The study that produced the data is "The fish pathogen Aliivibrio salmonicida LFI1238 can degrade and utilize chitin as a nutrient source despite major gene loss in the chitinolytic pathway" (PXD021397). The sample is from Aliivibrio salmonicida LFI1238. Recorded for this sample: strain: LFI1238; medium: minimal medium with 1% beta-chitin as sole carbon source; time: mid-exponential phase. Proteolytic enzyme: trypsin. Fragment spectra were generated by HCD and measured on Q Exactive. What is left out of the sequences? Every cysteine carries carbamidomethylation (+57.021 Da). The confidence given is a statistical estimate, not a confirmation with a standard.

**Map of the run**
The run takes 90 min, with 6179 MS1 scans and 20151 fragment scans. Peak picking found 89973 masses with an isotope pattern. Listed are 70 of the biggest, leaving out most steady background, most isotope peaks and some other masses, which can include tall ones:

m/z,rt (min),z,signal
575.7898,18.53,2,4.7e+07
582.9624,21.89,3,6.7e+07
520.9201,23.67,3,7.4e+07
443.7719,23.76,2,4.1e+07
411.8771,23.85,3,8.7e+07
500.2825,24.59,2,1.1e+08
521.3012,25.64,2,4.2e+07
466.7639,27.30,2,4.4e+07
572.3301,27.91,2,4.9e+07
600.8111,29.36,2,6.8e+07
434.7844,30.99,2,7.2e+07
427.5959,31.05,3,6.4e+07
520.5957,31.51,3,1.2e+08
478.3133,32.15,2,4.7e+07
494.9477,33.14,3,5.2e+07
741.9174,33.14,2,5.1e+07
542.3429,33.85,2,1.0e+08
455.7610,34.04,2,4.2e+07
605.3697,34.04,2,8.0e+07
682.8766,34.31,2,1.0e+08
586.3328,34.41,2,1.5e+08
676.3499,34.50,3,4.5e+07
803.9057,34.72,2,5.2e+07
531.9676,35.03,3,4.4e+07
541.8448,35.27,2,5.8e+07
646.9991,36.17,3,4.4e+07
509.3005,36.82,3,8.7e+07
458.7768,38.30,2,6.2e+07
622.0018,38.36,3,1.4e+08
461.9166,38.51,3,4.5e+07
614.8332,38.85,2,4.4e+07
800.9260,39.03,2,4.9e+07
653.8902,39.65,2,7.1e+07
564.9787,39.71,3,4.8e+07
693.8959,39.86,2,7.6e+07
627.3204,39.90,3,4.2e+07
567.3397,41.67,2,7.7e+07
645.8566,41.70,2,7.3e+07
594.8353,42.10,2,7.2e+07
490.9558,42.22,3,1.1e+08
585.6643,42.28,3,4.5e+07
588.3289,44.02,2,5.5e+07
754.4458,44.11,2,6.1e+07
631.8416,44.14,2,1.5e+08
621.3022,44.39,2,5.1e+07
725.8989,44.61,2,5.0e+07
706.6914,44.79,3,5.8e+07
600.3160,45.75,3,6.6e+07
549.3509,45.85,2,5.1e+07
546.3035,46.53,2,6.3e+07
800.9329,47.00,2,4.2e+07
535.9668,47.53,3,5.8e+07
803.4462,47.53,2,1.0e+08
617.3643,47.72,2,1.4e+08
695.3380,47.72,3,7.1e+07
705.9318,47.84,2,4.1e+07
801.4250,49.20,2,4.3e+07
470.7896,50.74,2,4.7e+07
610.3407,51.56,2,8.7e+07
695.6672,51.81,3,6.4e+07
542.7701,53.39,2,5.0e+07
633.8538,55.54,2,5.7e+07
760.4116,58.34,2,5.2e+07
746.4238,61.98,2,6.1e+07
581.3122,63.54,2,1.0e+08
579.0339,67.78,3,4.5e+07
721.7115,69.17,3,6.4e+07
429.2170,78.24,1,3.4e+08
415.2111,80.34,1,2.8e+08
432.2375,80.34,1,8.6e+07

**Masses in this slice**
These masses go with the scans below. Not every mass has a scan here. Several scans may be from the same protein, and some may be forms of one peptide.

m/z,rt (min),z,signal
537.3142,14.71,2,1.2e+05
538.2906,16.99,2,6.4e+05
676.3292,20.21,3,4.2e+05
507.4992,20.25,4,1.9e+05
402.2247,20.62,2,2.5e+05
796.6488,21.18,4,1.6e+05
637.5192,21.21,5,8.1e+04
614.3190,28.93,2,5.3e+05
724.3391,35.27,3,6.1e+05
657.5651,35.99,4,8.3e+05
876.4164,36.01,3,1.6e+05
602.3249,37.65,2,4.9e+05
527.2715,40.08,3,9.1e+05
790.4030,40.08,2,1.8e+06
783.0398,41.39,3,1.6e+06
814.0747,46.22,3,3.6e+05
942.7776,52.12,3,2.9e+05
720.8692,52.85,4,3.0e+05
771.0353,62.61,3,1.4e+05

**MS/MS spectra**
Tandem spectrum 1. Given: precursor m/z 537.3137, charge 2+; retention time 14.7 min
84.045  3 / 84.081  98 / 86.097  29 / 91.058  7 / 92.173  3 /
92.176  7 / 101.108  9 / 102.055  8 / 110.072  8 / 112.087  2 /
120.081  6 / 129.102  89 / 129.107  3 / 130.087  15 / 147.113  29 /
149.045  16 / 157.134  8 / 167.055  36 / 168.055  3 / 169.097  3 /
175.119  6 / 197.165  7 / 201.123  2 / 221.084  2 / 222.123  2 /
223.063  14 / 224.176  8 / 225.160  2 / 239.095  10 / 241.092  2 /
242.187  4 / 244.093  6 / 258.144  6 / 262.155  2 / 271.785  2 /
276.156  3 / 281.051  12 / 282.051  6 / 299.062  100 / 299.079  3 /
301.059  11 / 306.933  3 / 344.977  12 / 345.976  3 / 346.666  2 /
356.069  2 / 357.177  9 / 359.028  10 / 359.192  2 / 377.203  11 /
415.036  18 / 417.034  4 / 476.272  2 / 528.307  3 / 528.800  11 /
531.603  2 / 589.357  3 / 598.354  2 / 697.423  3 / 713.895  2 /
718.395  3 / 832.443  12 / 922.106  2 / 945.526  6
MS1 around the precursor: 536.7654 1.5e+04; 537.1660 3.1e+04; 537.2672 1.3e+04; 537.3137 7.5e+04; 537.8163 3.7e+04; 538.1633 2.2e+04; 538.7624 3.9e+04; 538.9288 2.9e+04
Suggested sequence: KLNELVTEK
P(correct): 0.99
Protein: Glutamine--tRNA ligase (glnS, B6EHL7)
Fragment ions: 84.045 is imm. E-H2O | 84.081 is imm. K-NH3 | 86.097 is imm. L/I | 101.108 is a1 | 102.055 is imm. E | 129.102 is y1-H2O | 130.087 is y1-NH3 | 147.113 is y1 | 224.176 is b2-H2O | 225.160 is b2-NH3 | 242.187 is b2 | 258.144 is y2-H2O | 276.156 is y2 | 357.177 is int. LNE | 359.192 is y3-H2O | 377.203 is y3 | 476.272 is y4 | 528.307 is p-H2O(2+) | 528.800 is p-NH3(2+) | 589.357 is y5 | 598.354 is b5 | 697.423 is b6 | 718.395 is y6 | 832.443 is y7 | 945.526 is y8

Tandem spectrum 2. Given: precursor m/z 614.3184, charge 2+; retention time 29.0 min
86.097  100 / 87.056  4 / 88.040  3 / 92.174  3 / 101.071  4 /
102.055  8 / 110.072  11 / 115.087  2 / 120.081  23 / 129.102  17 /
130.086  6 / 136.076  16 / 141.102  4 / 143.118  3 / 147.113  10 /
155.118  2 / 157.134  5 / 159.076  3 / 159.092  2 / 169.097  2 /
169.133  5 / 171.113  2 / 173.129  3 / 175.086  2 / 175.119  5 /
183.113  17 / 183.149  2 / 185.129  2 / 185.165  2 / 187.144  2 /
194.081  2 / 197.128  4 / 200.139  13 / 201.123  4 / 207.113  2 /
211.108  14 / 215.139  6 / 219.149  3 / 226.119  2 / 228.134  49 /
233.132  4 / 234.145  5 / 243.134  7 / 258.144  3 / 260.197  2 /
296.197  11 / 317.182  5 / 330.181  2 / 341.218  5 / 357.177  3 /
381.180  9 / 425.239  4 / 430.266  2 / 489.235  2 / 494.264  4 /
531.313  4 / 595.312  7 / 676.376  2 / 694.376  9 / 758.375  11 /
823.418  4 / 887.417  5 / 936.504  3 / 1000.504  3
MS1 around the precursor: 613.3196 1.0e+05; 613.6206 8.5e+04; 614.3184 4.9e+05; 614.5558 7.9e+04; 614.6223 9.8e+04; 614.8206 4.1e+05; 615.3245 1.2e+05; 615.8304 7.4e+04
Suggested sequence: LNLEYTIM[Oxidation]SK
P(correct): 0.99
Protein: Glutamine--tRNA ligase (glnS, B6EHL7)
Fragment ions: 86.097 is imm. L/I | 87.056 is imm. N | 102.055 is imm. E | 129.102 is y1-H2O | 130.086 is y1-NH3 | 136.076 is imm. Y | 147.113 is y1 | 187.144 is int. TI-CO | 197.128 is int. TI-H2O | 200.139 is a2 | 211.108 is b2-NH3 | 215.139 is int. TI | 228.134 is b2 | 234.145 is y2 | 243.134 is int. LE | 317.182 is y3-CH4SO | 341.218 is b3 | 357.177 is int. NLE | 381.180 is y3 | 430.266 is y4-CH4SO | 494.264 is y4 | 531.313 is y5-CH4SO | 595.312 is y5 | 694.376 is y6-CH4SO | 758.375 is y6 | 823.418 is y7-CH4SO | 887.417 is y7 | 936.504 is y8-CH4SO | 1000.504 is y8

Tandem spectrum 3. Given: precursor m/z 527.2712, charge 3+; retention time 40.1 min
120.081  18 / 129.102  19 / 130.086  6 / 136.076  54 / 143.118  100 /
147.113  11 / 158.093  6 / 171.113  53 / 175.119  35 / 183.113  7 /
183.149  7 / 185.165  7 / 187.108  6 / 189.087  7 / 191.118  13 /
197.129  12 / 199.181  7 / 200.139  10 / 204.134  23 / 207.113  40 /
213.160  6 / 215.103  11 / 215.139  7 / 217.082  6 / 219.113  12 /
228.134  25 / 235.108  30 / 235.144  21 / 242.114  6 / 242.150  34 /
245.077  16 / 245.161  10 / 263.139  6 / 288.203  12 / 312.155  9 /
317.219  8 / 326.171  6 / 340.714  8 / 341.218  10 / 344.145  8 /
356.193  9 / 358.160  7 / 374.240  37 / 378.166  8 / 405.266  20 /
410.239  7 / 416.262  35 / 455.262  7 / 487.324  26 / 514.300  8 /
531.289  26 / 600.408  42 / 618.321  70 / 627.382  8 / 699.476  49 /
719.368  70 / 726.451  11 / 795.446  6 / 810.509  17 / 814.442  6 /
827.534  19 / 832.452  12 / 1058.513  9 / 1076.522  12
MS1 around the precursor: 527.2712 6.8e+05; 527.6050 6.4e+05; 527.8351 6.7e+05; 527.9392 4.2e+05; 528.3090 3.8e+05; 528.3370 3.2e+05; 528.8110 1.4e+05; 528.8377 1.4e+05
Suggested sequence: GLAYVDELTSDQIR
P(correct): 0.99
Protein: Glutamine--tRNA ligase (glnS, B6EHL7)
Fragment ions: 136.076 is imm. Y | 143.118 is a2 | 158.093 is y1-NH3 | 171.113 is b2 | 175.119 is y1 | 187.108 is int. VD-CO | 189.087 is int. TS | 197.129 is int. LT-H2O | 207.113 is int. AY-CO | 215.103 is int. VD | 215.139 is int. LT | 217.082 is int. DE-CO | 235.108 is int. AY | 235.144 is int. YV-CO | 242.150 is b3 | 245.077 is int. DE | 263.139 is int. YV | 288.203 is y2 | 344.145 is int. VDE | 358.160 is int. DEL | 378.166 is int. YVD | 416.262 is y3 | 531.289 is y4 | 618.321 is y5 | 719.368 is y6 | 814.442 is y7-H2O | 832.452 is y7 | 1058.513 is y9-H2O | 1076.522 is y9
Another precursor seems to contribute: GGLQVIIGLGK, charge 2, m/z 527.84; its peaks: 147.113 is y1 | 204.134 is y2 | 228.134 is b3 | 317.219 is y3 | 356.193 is b4 | 374.240 is y4 | 455.262 is b5 | 487.324 is y5 | 600.408 is y6 | 699.476 is y7 | 827.534 is y8

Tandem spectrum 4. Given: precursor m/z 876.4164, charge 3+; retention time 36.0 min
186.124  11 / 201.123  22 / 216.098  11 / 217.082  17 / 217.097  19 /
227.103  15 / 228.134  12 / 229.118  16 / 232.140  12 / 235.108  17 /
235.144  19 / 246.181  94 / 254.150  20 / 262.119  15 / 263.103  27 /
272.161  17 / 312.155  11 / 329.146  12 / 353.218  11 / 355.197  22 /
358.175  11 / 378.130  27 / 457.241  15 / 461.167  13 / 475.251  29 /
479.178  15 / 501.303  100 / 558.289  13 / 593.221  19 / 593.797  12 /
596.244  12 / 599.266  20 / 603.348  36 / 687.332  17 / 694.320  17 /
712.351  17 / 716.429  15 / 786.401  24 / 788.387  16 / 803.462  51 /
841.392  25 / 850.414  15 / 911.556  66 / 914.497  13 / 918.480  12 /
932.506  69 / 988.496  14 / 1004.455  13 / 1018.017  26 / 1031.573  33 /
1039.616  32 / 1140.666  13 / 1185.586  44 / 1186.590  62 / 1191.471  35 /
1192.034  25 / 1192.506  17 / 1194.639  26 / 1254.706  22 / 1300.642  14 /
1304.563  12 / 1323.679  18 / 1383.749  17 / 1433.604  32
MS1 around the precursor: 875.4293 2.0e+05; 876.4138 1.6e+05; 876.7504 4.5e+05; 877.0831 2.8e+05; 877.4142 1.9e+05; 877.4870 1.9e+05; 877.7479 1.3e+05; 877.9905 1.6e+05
Suggested sequence: FDDTNPEKEDIEYVESIKNDVK
P(correct): 0.99
Protein: Glutamine--tRNA ligase (glnS, B6EHL7)
Fragment ions: 201.123 is int. SI | 216.098 is int. TN | 217.082 is int. DT | 227.103 is int. PE | 229.118 is int. DI | 235.108 is a2 | 246.181 is y2 | 263.103 is b2 | 329.146 is int. NDV | 355.197 is int. PEK | 358.175 is int. KND | 378.130 is b3 | 457.241 is y4-H2O | 461.167 is b4-H2O | 475.251 is y4 | 479.178 is b4 | 593.221 is b5 | 596.244 is b10(2+) | 599.266 is int. PEKED | 603.348 is y5 | 712.351 is int. PEKEDI | 716.429 is y6 | 803.462 is y7 | 914.497 is y8-H2O | 932.506 is y8 | 1018.017 is y17(2+) | 1031.573 is y9 | 1191.471 is b10 | 1194.639 is y10 | 1304.563 is b11 | 1323.679 is y11 | 1433.604 is b12

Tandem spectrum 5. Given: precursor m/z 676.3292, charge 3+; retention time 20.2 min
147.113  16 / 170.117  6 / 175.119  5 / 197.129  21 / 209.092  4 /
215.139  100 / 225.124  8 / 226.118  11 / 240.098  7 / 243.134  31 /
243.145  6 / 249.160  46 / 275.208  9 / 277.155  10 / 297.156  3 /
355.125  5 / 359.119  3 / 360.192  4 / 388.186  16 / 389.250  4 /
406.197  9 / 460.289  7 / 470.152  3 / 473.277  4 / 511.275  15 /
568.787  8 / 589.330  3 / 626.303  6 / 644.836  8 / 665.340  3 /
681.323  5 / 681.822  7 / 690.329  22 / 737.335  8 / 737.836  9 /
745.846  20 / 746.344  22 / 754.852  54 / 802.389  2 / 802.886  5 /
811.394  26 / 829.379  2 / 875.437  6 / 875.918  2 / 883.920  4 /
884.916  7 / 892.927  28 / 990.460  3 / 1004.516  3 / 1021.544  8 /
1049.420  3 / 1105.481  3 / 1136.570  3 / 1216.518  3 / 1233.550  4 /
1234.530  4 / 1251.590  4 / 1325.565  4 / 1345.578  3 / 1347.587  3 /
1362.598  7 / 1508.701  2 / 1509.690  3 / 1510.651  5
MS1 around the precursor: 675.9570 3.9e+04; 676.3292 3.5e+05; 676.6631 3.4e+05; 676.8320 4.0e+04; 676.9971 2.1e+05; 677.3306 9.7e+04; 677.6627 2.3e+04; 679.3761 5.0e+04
Suggested sequence: EIYIEQDDFREEANKK
P(correct): 0.99
Protein: Glutamine--tRNA ligase (glnS, B6EHL7)
Fragment ions: 147.113 is y1 | 215.139 is a2 | 225.124 is b2-H2O | 243.134 is b2 | 243.145 is int. NK | 249.160 is int. IY-CO | 275.208 is y2 | 277.155 is int. IY | 359.119 is int. QDD | 388.186 is b3-H2O | 389.250 is y3 | 406.197 is b3 | 460.289 is y4 | 511.275 is y8(2+) | 568.787 is y9(2+) | 589.330 is y5 | 626.303 is y10(2+) | 681.323 is y11-H2O(2+) | 681.822 is y11-NH3(2+) | 690.329 is y11(2+) | 745.846 is y12-H2O(2+) | 746.344 is y12-NH3(2+) | 754.852 is y12(2+) | 802.389 is y13-H2O(2+) | 802.886 is y13-NH3(2+) | 811.394 is y13(2+) | 883.920 is y14-H2O(2+) | 892.927 is y14(2+) | 1004.516 is y8-NH3 | 1021.544 is y8 | 1136.570 is y9 | 1251.590 is y10 | 1508.701 is y12

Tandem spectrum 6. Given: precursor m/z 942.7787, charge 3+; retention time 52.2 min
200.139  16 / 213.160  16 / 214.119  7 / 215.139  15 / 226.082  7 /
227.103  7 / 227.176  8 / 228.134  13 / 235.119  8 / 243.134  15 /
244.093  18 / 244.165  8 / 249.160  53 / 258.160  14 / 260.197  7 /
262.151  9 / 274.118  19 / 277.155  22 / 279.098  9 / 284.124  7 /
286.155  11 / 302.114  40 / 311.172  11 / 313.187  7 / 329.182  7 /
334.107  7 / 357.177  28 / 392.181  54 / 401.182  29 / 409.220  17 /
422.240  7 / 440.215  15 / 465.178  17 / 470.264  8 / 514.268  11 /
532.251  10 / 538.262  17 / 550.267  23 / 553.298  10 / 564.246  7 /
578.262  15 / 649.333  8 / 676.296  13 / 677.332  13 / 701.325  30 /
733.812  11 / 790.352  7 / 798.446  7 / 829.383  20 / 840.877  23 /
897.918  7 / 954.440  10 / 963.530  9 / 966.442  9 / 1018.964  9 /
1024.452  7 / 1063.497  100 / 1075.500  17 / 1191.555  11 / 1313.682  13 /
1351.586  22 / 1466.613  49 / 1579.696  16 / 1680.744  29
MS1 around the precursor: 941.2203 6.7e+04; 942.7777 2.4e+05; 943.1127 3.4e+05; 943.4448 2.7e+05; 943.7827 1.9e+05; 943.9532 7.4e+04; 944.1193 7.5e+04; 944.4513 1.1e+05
Suggested sequence: LYDWVLENITIDCQPHQYEFSR
P(correct): 0.99
Protein: Glutamine--tRNA ligase (glnS, B6EHL7)
Fragment ions: 200.139 is int. NI-CO | 213.160 is int. VL | 215.139 is int. IT | 226.082 is int. EN-H2O | 228.134 is int. NI | 235.119 is int. PH | 243.134 is int. LE | 244.093 is int. EN | 249.160 is a2 | 258.160 is int. WV-CO | 262.151 is y2 | 274.118 is int. DW-CO | 277.155 is b2 | 279.098 is int. YD | 286.155 is int. WV | 302.114 is int. DW | 311.172 is int. NIT-H2O | 329.182 is int. NIT | 357.177 is int. LEN | 392.181 is b3 | 401.182 is int. DWV | 409.220 is y3 | 465.178 is int. YDW | 470.264 is int. LENI | 514.268 is int. DWVL | 532.251 is y8(2+) | 538.262 is y4 | 550.267 is a4 | 564.246 is int. YDWV | 578.262 is b4 | 649.333 is a5 | 676.296 is y10(2+) | 677.332 is b5 | 701.325 is y5 | 733.812 is y11(2+) | 790.352 is y12(2+) | 829.383 is y6 | 840.877 is y13(2+) | 954.440 is y15(2+) | 966.442 is y7 | 1018.964 is y16(2+) | 1063.497 is y8 | 1075.500 is y17(2+) | 1191.555 is y9 | 1351.586 is y10 | 1466.613 is y11 | 1579.696 is y12 | 1680.744 is y13

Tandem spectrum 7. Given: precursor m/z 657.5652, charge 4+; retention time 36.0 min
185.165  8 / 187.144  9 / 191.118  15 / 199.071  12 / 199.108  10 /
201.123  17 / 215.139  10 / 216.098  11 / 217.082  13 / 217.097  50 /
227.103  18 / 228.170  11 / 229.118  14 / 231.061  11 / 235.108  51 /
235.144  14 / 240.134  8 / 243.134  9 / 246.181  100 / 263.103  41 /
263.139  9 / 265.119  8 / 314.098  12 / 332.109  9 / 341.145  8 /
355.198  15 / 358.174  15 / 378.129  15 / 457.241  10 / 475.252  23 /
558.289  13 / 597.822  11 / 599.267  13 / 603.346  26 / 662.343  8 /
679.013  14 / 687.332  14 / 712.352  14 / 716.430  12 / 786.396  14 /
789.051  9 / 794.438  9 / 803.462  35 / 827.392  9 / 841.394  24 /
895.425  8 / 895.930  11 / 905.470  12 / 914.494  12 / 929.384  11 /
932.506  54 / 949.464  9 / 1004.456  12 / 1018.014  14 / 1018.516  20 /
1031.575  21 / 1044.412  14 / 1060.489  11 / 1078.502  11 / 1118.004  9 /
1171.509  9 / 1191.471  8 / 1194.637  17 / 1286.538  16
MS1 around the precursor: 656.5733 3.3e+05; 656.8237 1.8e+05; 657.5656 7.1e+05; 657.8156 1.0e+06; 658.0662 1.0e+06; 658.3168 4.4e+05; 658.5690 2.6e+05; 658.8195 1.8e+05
The same neutral mass as scan 4, in a different charge state and at about the same time. The peaks in common include that scan's y4, y5, y6, y7, y8, y9, y10 and y17(2+).
Suggested sequence: FDDTNPEKEDIEYVESIKNDVK
P(correct): 0.99
Protein: Glutamine--tRNA ligase (glnS, B6EHL7)
Fragment ions: 199.071 is int. DT-H2O | 199.108 is int. PE-CO | 201.123 is int. SI | 215.139 is int. IE-CO | 216.098 is int. TN | 217.082 is int. DT | 227.103 is int. PE | 228.170 is y2-H2O | 229.118 is int. DI | 231.061 is int. DD | 235.108 is a2 | 235.144 is int. YV-CO | 243.134 is int. IE | 246.181 is y2 | 263.103 is b2 | 263.139 is int. YV | 314.098 is int. DDT-H2O | 332.109 is int. DDT | 341.145 is int. NPE | 355.198 is int. PEK | 358.174 is int. KND | 378.129 is b3 | 457.241 is y4-H2O | 475.252 is y4 | 597.822 is y10(2+) | 599.267 is int. PEKED | 603.346 is y5 | 662.343 is y11(2+) | 679.013 is y17(3+) | 712.352 is int. PEKEDI | 716.430 is y6 | 789.051 is y20(3+) | 803.462 is y7 | 827.392 is y21(3+) | 914.494 is y8-H2O | 932.506 is y8 | 1018.014 is y17(2+) | 1018.516 is y17(2+)+i | 1031.575 is y9 | 1191.471 is b10 | 1194.637 is y10

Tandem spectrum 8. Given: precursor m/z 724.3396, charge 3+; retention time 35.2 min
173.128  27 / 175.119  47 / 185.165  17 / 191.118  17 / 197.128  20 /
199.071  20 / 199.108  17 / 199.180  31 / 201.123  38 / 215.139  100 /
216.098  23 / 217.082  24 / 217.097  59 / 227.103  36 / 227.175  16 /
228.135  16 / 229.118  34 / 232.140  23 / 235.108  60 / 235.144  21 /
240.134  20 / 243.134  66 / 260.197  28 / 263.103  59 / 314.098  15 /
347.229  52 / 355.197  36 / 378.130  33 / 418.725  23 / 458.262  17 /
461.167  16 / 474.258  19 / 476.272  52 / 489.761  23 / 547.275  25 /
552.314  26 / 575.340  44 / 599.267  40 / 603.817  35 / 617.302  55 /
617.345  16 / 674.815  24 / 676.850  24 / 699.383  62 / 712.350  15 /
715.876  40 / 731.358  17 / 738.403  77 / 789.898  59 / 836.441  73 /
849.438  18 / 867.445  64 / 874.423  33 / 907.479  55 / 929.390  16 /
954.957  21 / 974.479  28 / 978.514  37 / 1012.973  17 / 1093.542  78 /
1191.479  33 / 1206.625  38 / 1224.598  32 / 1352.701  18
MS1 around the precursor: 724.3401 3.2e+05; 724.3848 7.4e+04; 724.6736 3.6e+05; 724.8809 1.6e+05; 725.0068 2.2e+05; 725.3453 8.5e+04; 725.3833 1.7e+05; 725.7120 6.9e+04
Against scan 4, this peptide measures about 456.23 Da lighter. Shared peaks include that scan's b2, b3 and b10. Moved by the same mass: that scan's y6 to 260.197 (y2 here), y7 to 347.229 (y3 here), y8 to 476.272 (y4 here), y9 to 575.340 (y5 here), y10 to 738.403 (y6 here).
Suggested sequence: FDDTNPEKEDIEYVESIK
P(correct): 0.99
Protein: Glutamine--tRNA ligase (glnS, B6EHL7)
Fragment ions: 235.108 is a2 | 260.197 is y2 | 263.103 is b2 | 347.229 is y3 | 355.197 is int. PEK | 378.130 is b3 | 458.262 is y4-H2O | 461.167 is b4-H2O | 476.272 is y4 | 575.340 is y5 | 599.267 is int. PEKED | 676.850 is y11(2+) | 712.350 is int. PEKEDI | 738.403 is y6 | 789.898 is y13(2+) | 849.438 is y7-H2O | 867.445 is y7 | 954.957 is y16(2+) | 1191.479 is b10 | 1224.598 is y10 | 1352.701 is y11

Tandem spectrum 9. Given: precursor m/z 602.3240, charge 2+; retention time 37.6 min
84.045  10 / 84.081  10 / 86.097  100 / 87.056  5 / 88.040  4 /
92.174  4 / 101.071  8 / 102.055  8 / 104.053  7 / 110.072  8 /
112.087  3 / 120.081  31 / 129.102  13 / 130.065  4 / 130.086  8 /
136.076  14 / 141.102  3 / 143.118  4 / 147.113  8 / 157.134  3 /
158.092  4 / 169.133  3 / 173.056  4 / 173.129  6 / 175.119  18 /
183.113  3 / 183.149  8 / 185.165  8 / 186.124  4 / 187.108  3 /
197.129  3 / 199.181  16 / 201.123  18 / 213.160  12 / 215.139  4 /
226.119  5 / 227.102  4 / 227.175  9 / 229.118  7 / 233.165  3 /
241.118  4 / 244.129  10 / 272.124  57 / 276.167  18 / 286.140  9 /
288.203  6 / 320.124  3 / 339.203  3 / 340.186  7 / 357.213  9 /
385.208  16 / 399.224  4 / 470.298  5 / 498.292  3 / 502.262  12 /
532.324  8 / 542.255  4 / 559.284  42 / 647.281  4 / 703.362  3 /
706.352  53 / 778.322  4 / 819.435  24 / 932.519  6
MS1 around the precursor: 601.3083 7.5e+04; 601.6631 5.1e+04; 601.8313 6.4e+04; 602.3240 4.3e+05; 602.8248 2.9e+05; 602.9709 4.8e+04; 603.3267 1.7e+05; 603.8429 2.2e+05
Suggested sequence: GDVLLFGPETR
P(correct): 0.99
Protein: tRNA (cytidine(34)-2'-O)-methyltransferase (yibK, B6EN65)
Fragment ions: 84.045 is imm. E-H2O | 86.097 is imm. L/I | 88.040 is imm. D | 102.055 is imm. E | 112.087 is imm. R-NH3 | 120.081 is imm. F | 158.092 is y1-NH3 | 173.056 is b2 | 175.119 is y1 | 185.165 is int. VL-CO | 199.181 is int. LL-CO | 213.160 is int. VL | 227.102 is int. PE | 227.175 is int. LL | 244.129 is a3 | 272.124 is b3 | 276.167 is y2 | 357.213 is a4 | 385.208 is b4 | 470.298 is a5 | 498.292 is b5 | 502.262 is y4 | 542.255 is y5-NH3 | 559.284 is y5 | 706.352 is y6 | 819.435 is y7 | 932.519 is y8

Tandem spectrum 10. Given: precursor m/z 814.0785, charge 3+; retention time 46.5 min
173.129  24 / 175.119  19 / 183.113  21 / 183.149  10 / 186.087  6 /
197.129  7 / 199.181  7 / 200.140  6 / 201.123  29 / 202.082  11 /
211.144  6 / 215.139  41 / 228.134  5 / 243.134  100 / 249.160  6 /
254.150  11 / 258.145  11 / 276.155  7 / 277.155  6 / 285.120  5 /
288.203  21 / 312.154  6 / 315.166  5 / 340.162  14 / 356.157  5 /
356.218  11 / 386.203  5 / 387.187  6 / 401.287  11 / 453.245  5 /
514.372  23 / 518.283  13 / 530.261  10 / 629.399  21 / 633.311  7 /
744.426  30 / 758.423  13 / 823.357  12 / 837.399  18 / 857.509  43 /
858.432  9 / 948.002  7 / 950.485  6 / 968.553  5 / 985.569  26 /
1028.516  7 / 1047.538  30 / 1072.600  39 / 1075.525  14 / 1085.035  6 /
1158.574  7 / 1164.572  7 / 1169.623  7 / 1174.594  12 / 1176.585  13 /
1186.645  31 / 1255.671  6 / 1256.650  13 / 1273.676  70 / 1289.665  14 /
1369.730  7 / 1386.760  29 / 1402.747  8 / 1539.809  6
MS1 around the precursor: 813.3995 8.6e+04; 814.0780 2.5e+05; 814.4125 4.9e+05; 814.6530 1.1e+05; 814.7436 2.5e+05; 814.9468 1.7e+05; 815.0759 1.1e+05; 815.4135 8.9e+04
Suggested sequence: LSANCGANLHLIEPLGFDLEEK
P(correct): 0.99
Protein: tRNA (cytidine(34)-2'-O)-methyltransferase (yibK, B6EN65)
Fragment ions: 173.129 is a2 | 183.113 is b2-H2O | 201.123 is b2 | 254.150 is b3-H2O | 258.145 is y2-H2O | 276.155 is y2 | 386.203 is b4 | 387.187 is y3-H2O | 518.283 is y4 | 530.261 is int. PLGFD | 633.311 is y5 | 837.399 is y7 | 948.002 is y17(2+) | 950.485 is y8 | 1047.538 is y9 | 1085.035 is y19(2+) | 1158.574 is y10-H2O | 1176.585 is y10 | 1289.665 is y11 | 1402.747 is y12 | 1539.809 is y13
Another precursor seems to contribute: IEISNSQLDDLIIR, charge 2, m/z 814.95; its peaks: 175.119 is y1 | 243.134 is b2 | 288.203 is y2 | 356.218 is b3 | 401.287 is y3 | 514.372 is y4 | 629.399 is y5 | 744.426 is y6 | 857.509 is y7 | 985.569 is y8 | 1072.600 is y9 | 1186.645 is y10 | 1273.676 is y11 | 1386.760 is y12

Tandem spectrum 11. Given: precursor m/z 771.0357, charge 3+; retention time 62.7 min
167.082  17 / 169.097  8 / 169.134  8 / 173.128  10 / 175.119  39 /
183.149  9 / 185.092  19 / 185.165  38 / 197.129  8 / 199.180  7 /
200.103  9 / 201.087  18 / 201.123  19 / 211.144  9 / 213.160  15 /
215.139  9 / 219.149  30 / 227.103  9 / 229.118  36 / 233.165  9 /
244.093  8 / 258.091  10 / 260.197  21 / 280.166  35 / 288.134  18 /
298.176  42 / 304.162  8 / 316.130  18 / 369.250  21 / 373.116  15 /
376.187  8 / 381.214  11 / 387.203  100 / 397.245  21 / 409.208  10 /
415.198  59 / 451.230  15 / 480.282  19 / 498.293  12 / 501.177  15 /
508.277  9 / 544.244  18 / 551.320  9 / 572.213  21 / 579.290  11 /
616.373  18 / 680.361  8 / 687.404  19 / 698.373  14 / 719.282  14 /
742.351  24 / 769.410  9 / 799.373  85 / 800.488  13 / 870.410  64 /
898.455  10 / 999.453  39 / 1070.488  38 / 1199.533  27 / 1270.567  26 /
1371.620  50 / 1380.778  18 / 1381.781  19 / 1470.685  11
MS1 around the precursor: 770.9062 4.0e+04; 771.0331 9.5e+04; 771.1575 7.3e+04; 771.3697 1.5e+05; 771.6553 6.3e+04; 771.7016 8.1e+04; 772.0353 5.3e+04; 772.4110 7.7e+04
Suggested sequence: [Gln->pyro-Glu]-QGFVEPSLVTAEAEAGYQFER
P(correct): 0.99
Protein: Glutamine--tRNA ligase (glnS, B6EHL7)
Fragment ions: 167.082 is int. PS-H2O | 173.128 is int. SL-CO | 175.119 is y1 | 185.092 is int. PS | 185.165 is int. LV-CO | 201.087 is int. AE | 201.123 is int. SL | 213.160 is int. LV | 227.103 is int. EP | 229.118 is int. VE | 280.166 is int. PSL-H2O | 288.134 is a3 | 298.176 is int. PSL | 304.162 is y2 | 316.130 is b3 | 376.187 is int. FVE | 387.203 is a4 | 397.245 is int. PSLV | 415.198 is b4 | 451.230 is y3 | 498.293 is int. PSLVT | 544.244 is b5 | 579.290 is y4 | 742.351 is y5 | 799.373 is y6 | 870.410 is y7 | 999.453 is y8 | 1070.488 is y9 | 1199.533 is y10 | 1270.567 is y11 | 1371.620 is y12 | 1470.685 is y13

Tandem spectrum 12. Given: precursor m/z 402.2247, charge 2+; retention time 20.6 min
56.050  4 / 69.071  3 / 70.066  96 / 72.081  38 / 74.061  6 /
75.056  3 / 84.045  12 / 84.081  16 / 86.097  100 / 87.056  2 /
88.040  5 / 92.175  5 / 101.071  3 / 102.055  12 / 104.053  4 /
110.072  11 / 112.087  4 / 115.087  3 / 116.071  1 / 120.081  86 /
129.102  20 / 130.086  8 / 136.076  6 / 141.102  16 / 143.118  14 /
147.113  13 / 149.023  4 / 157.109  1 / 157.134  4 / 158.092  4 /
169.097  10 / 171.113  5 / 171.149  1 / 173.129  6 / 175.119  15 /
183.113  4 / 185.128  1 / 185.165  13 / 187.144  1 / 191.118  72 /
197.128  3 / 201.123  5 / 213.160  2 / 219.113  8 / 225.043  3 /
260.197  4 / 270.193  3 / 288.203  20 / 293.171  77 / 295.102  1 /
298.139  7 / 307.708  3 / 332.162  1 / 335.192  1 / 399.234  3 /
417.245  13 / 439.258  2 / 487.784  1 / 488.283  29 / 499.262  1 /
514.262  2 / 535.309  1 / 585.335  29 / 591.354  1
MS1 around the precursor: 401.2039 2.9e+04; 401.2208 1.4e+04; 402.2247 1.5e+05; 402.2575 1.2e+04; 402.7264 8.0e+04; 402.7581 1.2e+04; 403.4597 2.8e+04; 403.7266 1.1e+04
Suggested sequence: AFPAEIR
P(correct): 0.99
Protein: Glutamine--tRNA ligase (glnS, B6EHL7)
Fragment ions: 70.066 is imm. P | 84.045 is imm. E-H2O | 86.097 is imm. L/I | 102.055 is imm. E | 112.087 is imm. R-NH3 | 120.081 is imm. F | 141.102 is int. PA-CO | 157.109 is y1-H2O | 158.092 is y1-NH3 | 169.097 is int. PA | 175.119 is y1 | 191.118 is a2 | 219.113 is b2 | 270.193 is y2-H2O | 288.203 is y2 | 293.171 is y5(2+) | 298.139 is int. PAE | 399.234 is y3-H2O | 417.245 is y3 | 488.283 is y4 | 585.335 is y5

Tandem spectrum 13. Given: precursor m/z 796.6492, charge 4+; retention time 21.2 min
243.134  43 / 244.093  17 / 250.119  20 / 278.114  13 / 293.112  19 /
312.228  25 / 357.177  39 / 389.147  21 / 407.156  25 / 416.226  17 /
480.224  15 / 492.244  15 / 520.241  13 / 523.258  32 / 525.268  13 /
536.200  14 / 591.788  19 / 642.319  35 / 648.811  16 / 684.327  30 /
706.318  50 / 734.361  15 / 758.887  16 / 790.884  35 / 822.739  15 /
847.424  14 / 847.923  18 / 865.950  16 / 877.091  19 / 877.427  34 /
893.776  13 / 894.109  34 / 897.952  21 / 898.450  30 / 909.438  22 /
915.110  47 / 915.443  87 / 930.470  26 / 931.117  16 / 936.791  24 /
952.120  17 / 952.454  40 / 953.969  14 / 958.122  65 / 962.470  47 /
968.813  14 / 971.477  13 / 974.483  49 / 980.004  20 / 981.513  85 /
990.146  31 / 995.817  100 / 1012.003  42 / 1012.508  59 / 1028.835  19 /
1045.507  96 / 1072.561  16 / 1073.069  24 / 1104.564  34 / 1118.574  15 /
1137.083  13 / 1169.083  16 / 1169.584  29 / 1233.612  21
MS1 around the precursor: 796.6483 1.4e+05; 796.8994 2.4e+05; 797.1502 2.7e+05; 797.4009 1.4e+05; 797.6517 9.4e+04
Suggested sequence: VVIENYEEGKVETLNVANHPNKPEM[Oxidation]GTR
P(correct): 0.99
Protein: Glutamine--tRNA ligase (glnS, B6EHL7)
Fragment ions: 243.134 is int. IE | 244.093 is int. EN | 250.119 is int. NY-CO | 278.114 is int. NY | 293.112 is int. YE | 312.228 is b3 | 357.177 is int. IEN | 389.147 is int. ENY-H2O | 407.156 is int. ENY | 416.226 is y4-CH4SO | 480.224 is y4 | 520.241 is int. IENY | 523.258 is y9(2+) | 536.200 is int. ENYE | 591.788 is y10(2+) | 642.319 is y6-CH4SO | 648.811 is y11(2+) | 684.327 is y12(2+) | 706.318 is y6 | 758.887 is y14-CH4SO(2+) | 790.884 is y14(2+) | 822.739 is y22(3+) | 847.424 is b7 | 865.950 is y16-CH4SO(2+) | 877.091 is y23(3+) | 877.427 is y23(3+)+i | 897.952 is y16(2+) | 898.450 is y16(2+)+i | 915.110 is y24(3+) | 915.443 is y24(3+)+i | 930.470 is y17-CH4SO(2+) | 958.122 is y25(3+) | 962.470 is y17(2+) | 980.004 is y18-CH4SO(2+) | 981.513 is y9-CH4SO | 995.817 is y26(3+) | 1012.003 is y18(2+) | 1012.508 is y18(2+)+i | 1028.835 is y27(3+) | 1045.507 is y9 | 1072.561 is y20-CH4SO(2+) | 1073.069 is y20-CH4SO(2+)+i | 1104.564 is y20(2+) | 1118.574 is b20(2+) | 1137.083 is y21-CH4SO(2+) | 1169.083 is y21(2+) | 1169.584 is y21(2+)+i | 1233.612 is y22(2+)

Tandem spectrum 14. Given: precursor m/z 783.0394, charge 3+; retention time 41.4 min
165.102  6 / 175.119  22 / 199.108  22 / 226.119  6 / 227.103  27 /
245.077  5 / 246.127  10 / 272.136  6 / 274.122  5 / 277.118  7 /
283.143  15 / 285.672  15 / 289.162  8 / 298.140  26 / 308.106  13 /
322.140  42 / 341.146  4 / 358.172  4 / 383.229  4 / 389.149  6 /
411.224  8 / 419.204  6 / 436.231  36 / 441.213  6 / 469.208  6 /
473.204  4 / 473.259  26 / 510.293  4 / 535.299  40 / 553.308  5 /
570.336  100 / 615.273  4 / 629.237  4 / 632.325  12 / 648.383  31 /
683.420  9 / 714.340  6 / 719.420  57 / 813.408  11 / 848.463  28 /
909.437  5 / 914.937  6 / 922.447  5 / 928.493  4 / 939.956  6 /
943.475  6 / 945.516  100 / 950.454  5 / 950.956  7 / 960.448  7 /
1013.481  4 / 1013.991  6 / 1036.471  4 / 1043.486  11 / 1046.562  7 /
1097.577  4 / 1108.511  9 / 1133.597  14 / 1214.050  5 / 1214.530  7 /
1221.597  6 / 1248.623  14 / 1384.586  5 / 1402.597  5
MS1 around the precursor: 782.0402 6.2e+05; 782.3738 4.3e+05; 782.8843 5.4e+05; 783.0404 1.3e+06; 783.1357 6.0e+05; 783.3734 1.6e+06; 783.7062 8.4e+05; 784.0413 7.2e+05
Suggested sequence: TGYFCIDNKDSTPEALVFNR
P(correct): 0.99
Protein: Glutamine--tRNA ligase (glnS, B6EHL7)
Fragment ions: 175.119 is y1 | 199.108 is int. TP | 227.103 is int. PE | 246.127 is int. CI-CO | 272.136 is y2-NH3 | 274.122 is int. CI | 289.162 is y2 | 298.140 is int. PEA | 308.106 is int. FC | 322.140 is b3 | 358.172 is int. DNK | 389.149 is int. CID | 411.224 is int. PEAL | 419.204 is y3-NH3 | 436.231 is y3 | 441.213 is a4 | 469.208 is b4 | 473.259 is y8(2+) | 510.293 is int. PEALV | 535.299 is y4 | 629.237 is b5 | 648.383 is y5 | 719.420 is y6 | 848.463 is y7 | 928.493 is y8-NH3 | 939.956 is y16(2+) | 945.516 is y8 | 1013.481 is y17(2+) | 1013.991 is y17(2+)+i | 1046.562 is y9 | 1133.597 is y10 | 1248.623 is y11 | 1384.586 is b12-H2O | 1402.597 is b12

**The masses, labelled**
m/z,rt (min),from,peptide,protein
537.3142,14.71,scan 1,KLNELVTEK,glnS
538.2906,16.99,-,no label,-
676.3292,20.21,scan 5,EIYIEQDDFREEANKK,glnS
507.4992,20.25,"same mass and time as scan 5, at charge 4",EIYIEQDDFREEANKK,glnS
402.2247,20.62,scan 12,AFPAEIR,glnS
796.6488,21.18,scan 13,VVIENYEEGKVETLNVANHPNKPEM[Oxidation]GTR,glnS
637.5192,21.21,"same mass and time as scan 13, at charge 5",VVIENYEEGKVETLNVANHPNKPEM[Oxidation]GTR,glnS
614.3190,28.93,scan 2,LNLEYTIM[Oxidation]SK,glnS
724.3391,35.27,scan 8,FDDTNPEKEDIEYVESIK,glnS
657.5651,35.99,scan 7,FDDTNPEKEDIEYVESIKNDVK,glnS
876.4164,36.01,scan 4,FDDTNPEKEDIEYVESIKNDVK,glnS
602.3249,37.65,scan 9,GDVLLFGPETR,yibK
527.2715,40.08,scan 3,GLAYVDELTSDQIR,glnS
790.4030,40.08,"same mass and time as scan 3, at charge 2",GLAYVDELTSDQIR,glnS
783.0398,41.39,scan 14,TGYFCIDNKDSTPEALVFNR,glnS
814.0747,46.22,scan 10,LSANCGANLHLIEPLGFDLEEK,yibK
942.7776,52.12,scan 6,LYDWVLENITIDCQPHQYEFSR,glnS
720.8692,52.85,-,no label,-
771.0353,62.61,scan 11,[Gln->pyro-Glu]-QGFVEPSLVTAEAEAGYQFER,glnS

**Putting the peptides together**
- Scans 1, 2, 3, 4, 5, 6, 7, 8, 11, 12, 13 and 14: 11 peptides of Glutamine--tRNA ligase (glnS, B6EHL7). These scans cover residues 66-87, 118-131, 240-271, 273-281, 352-379, 386-401, 466-472 and 502-542 of its 552 residues.
- Scans 9 and 10: 2 peptides of tRNA (cytidine(34)-2'-O)-methyltransferase (yibK, B6EN65). These scans cover residues 21-42 and 99-109 of its 159 residues.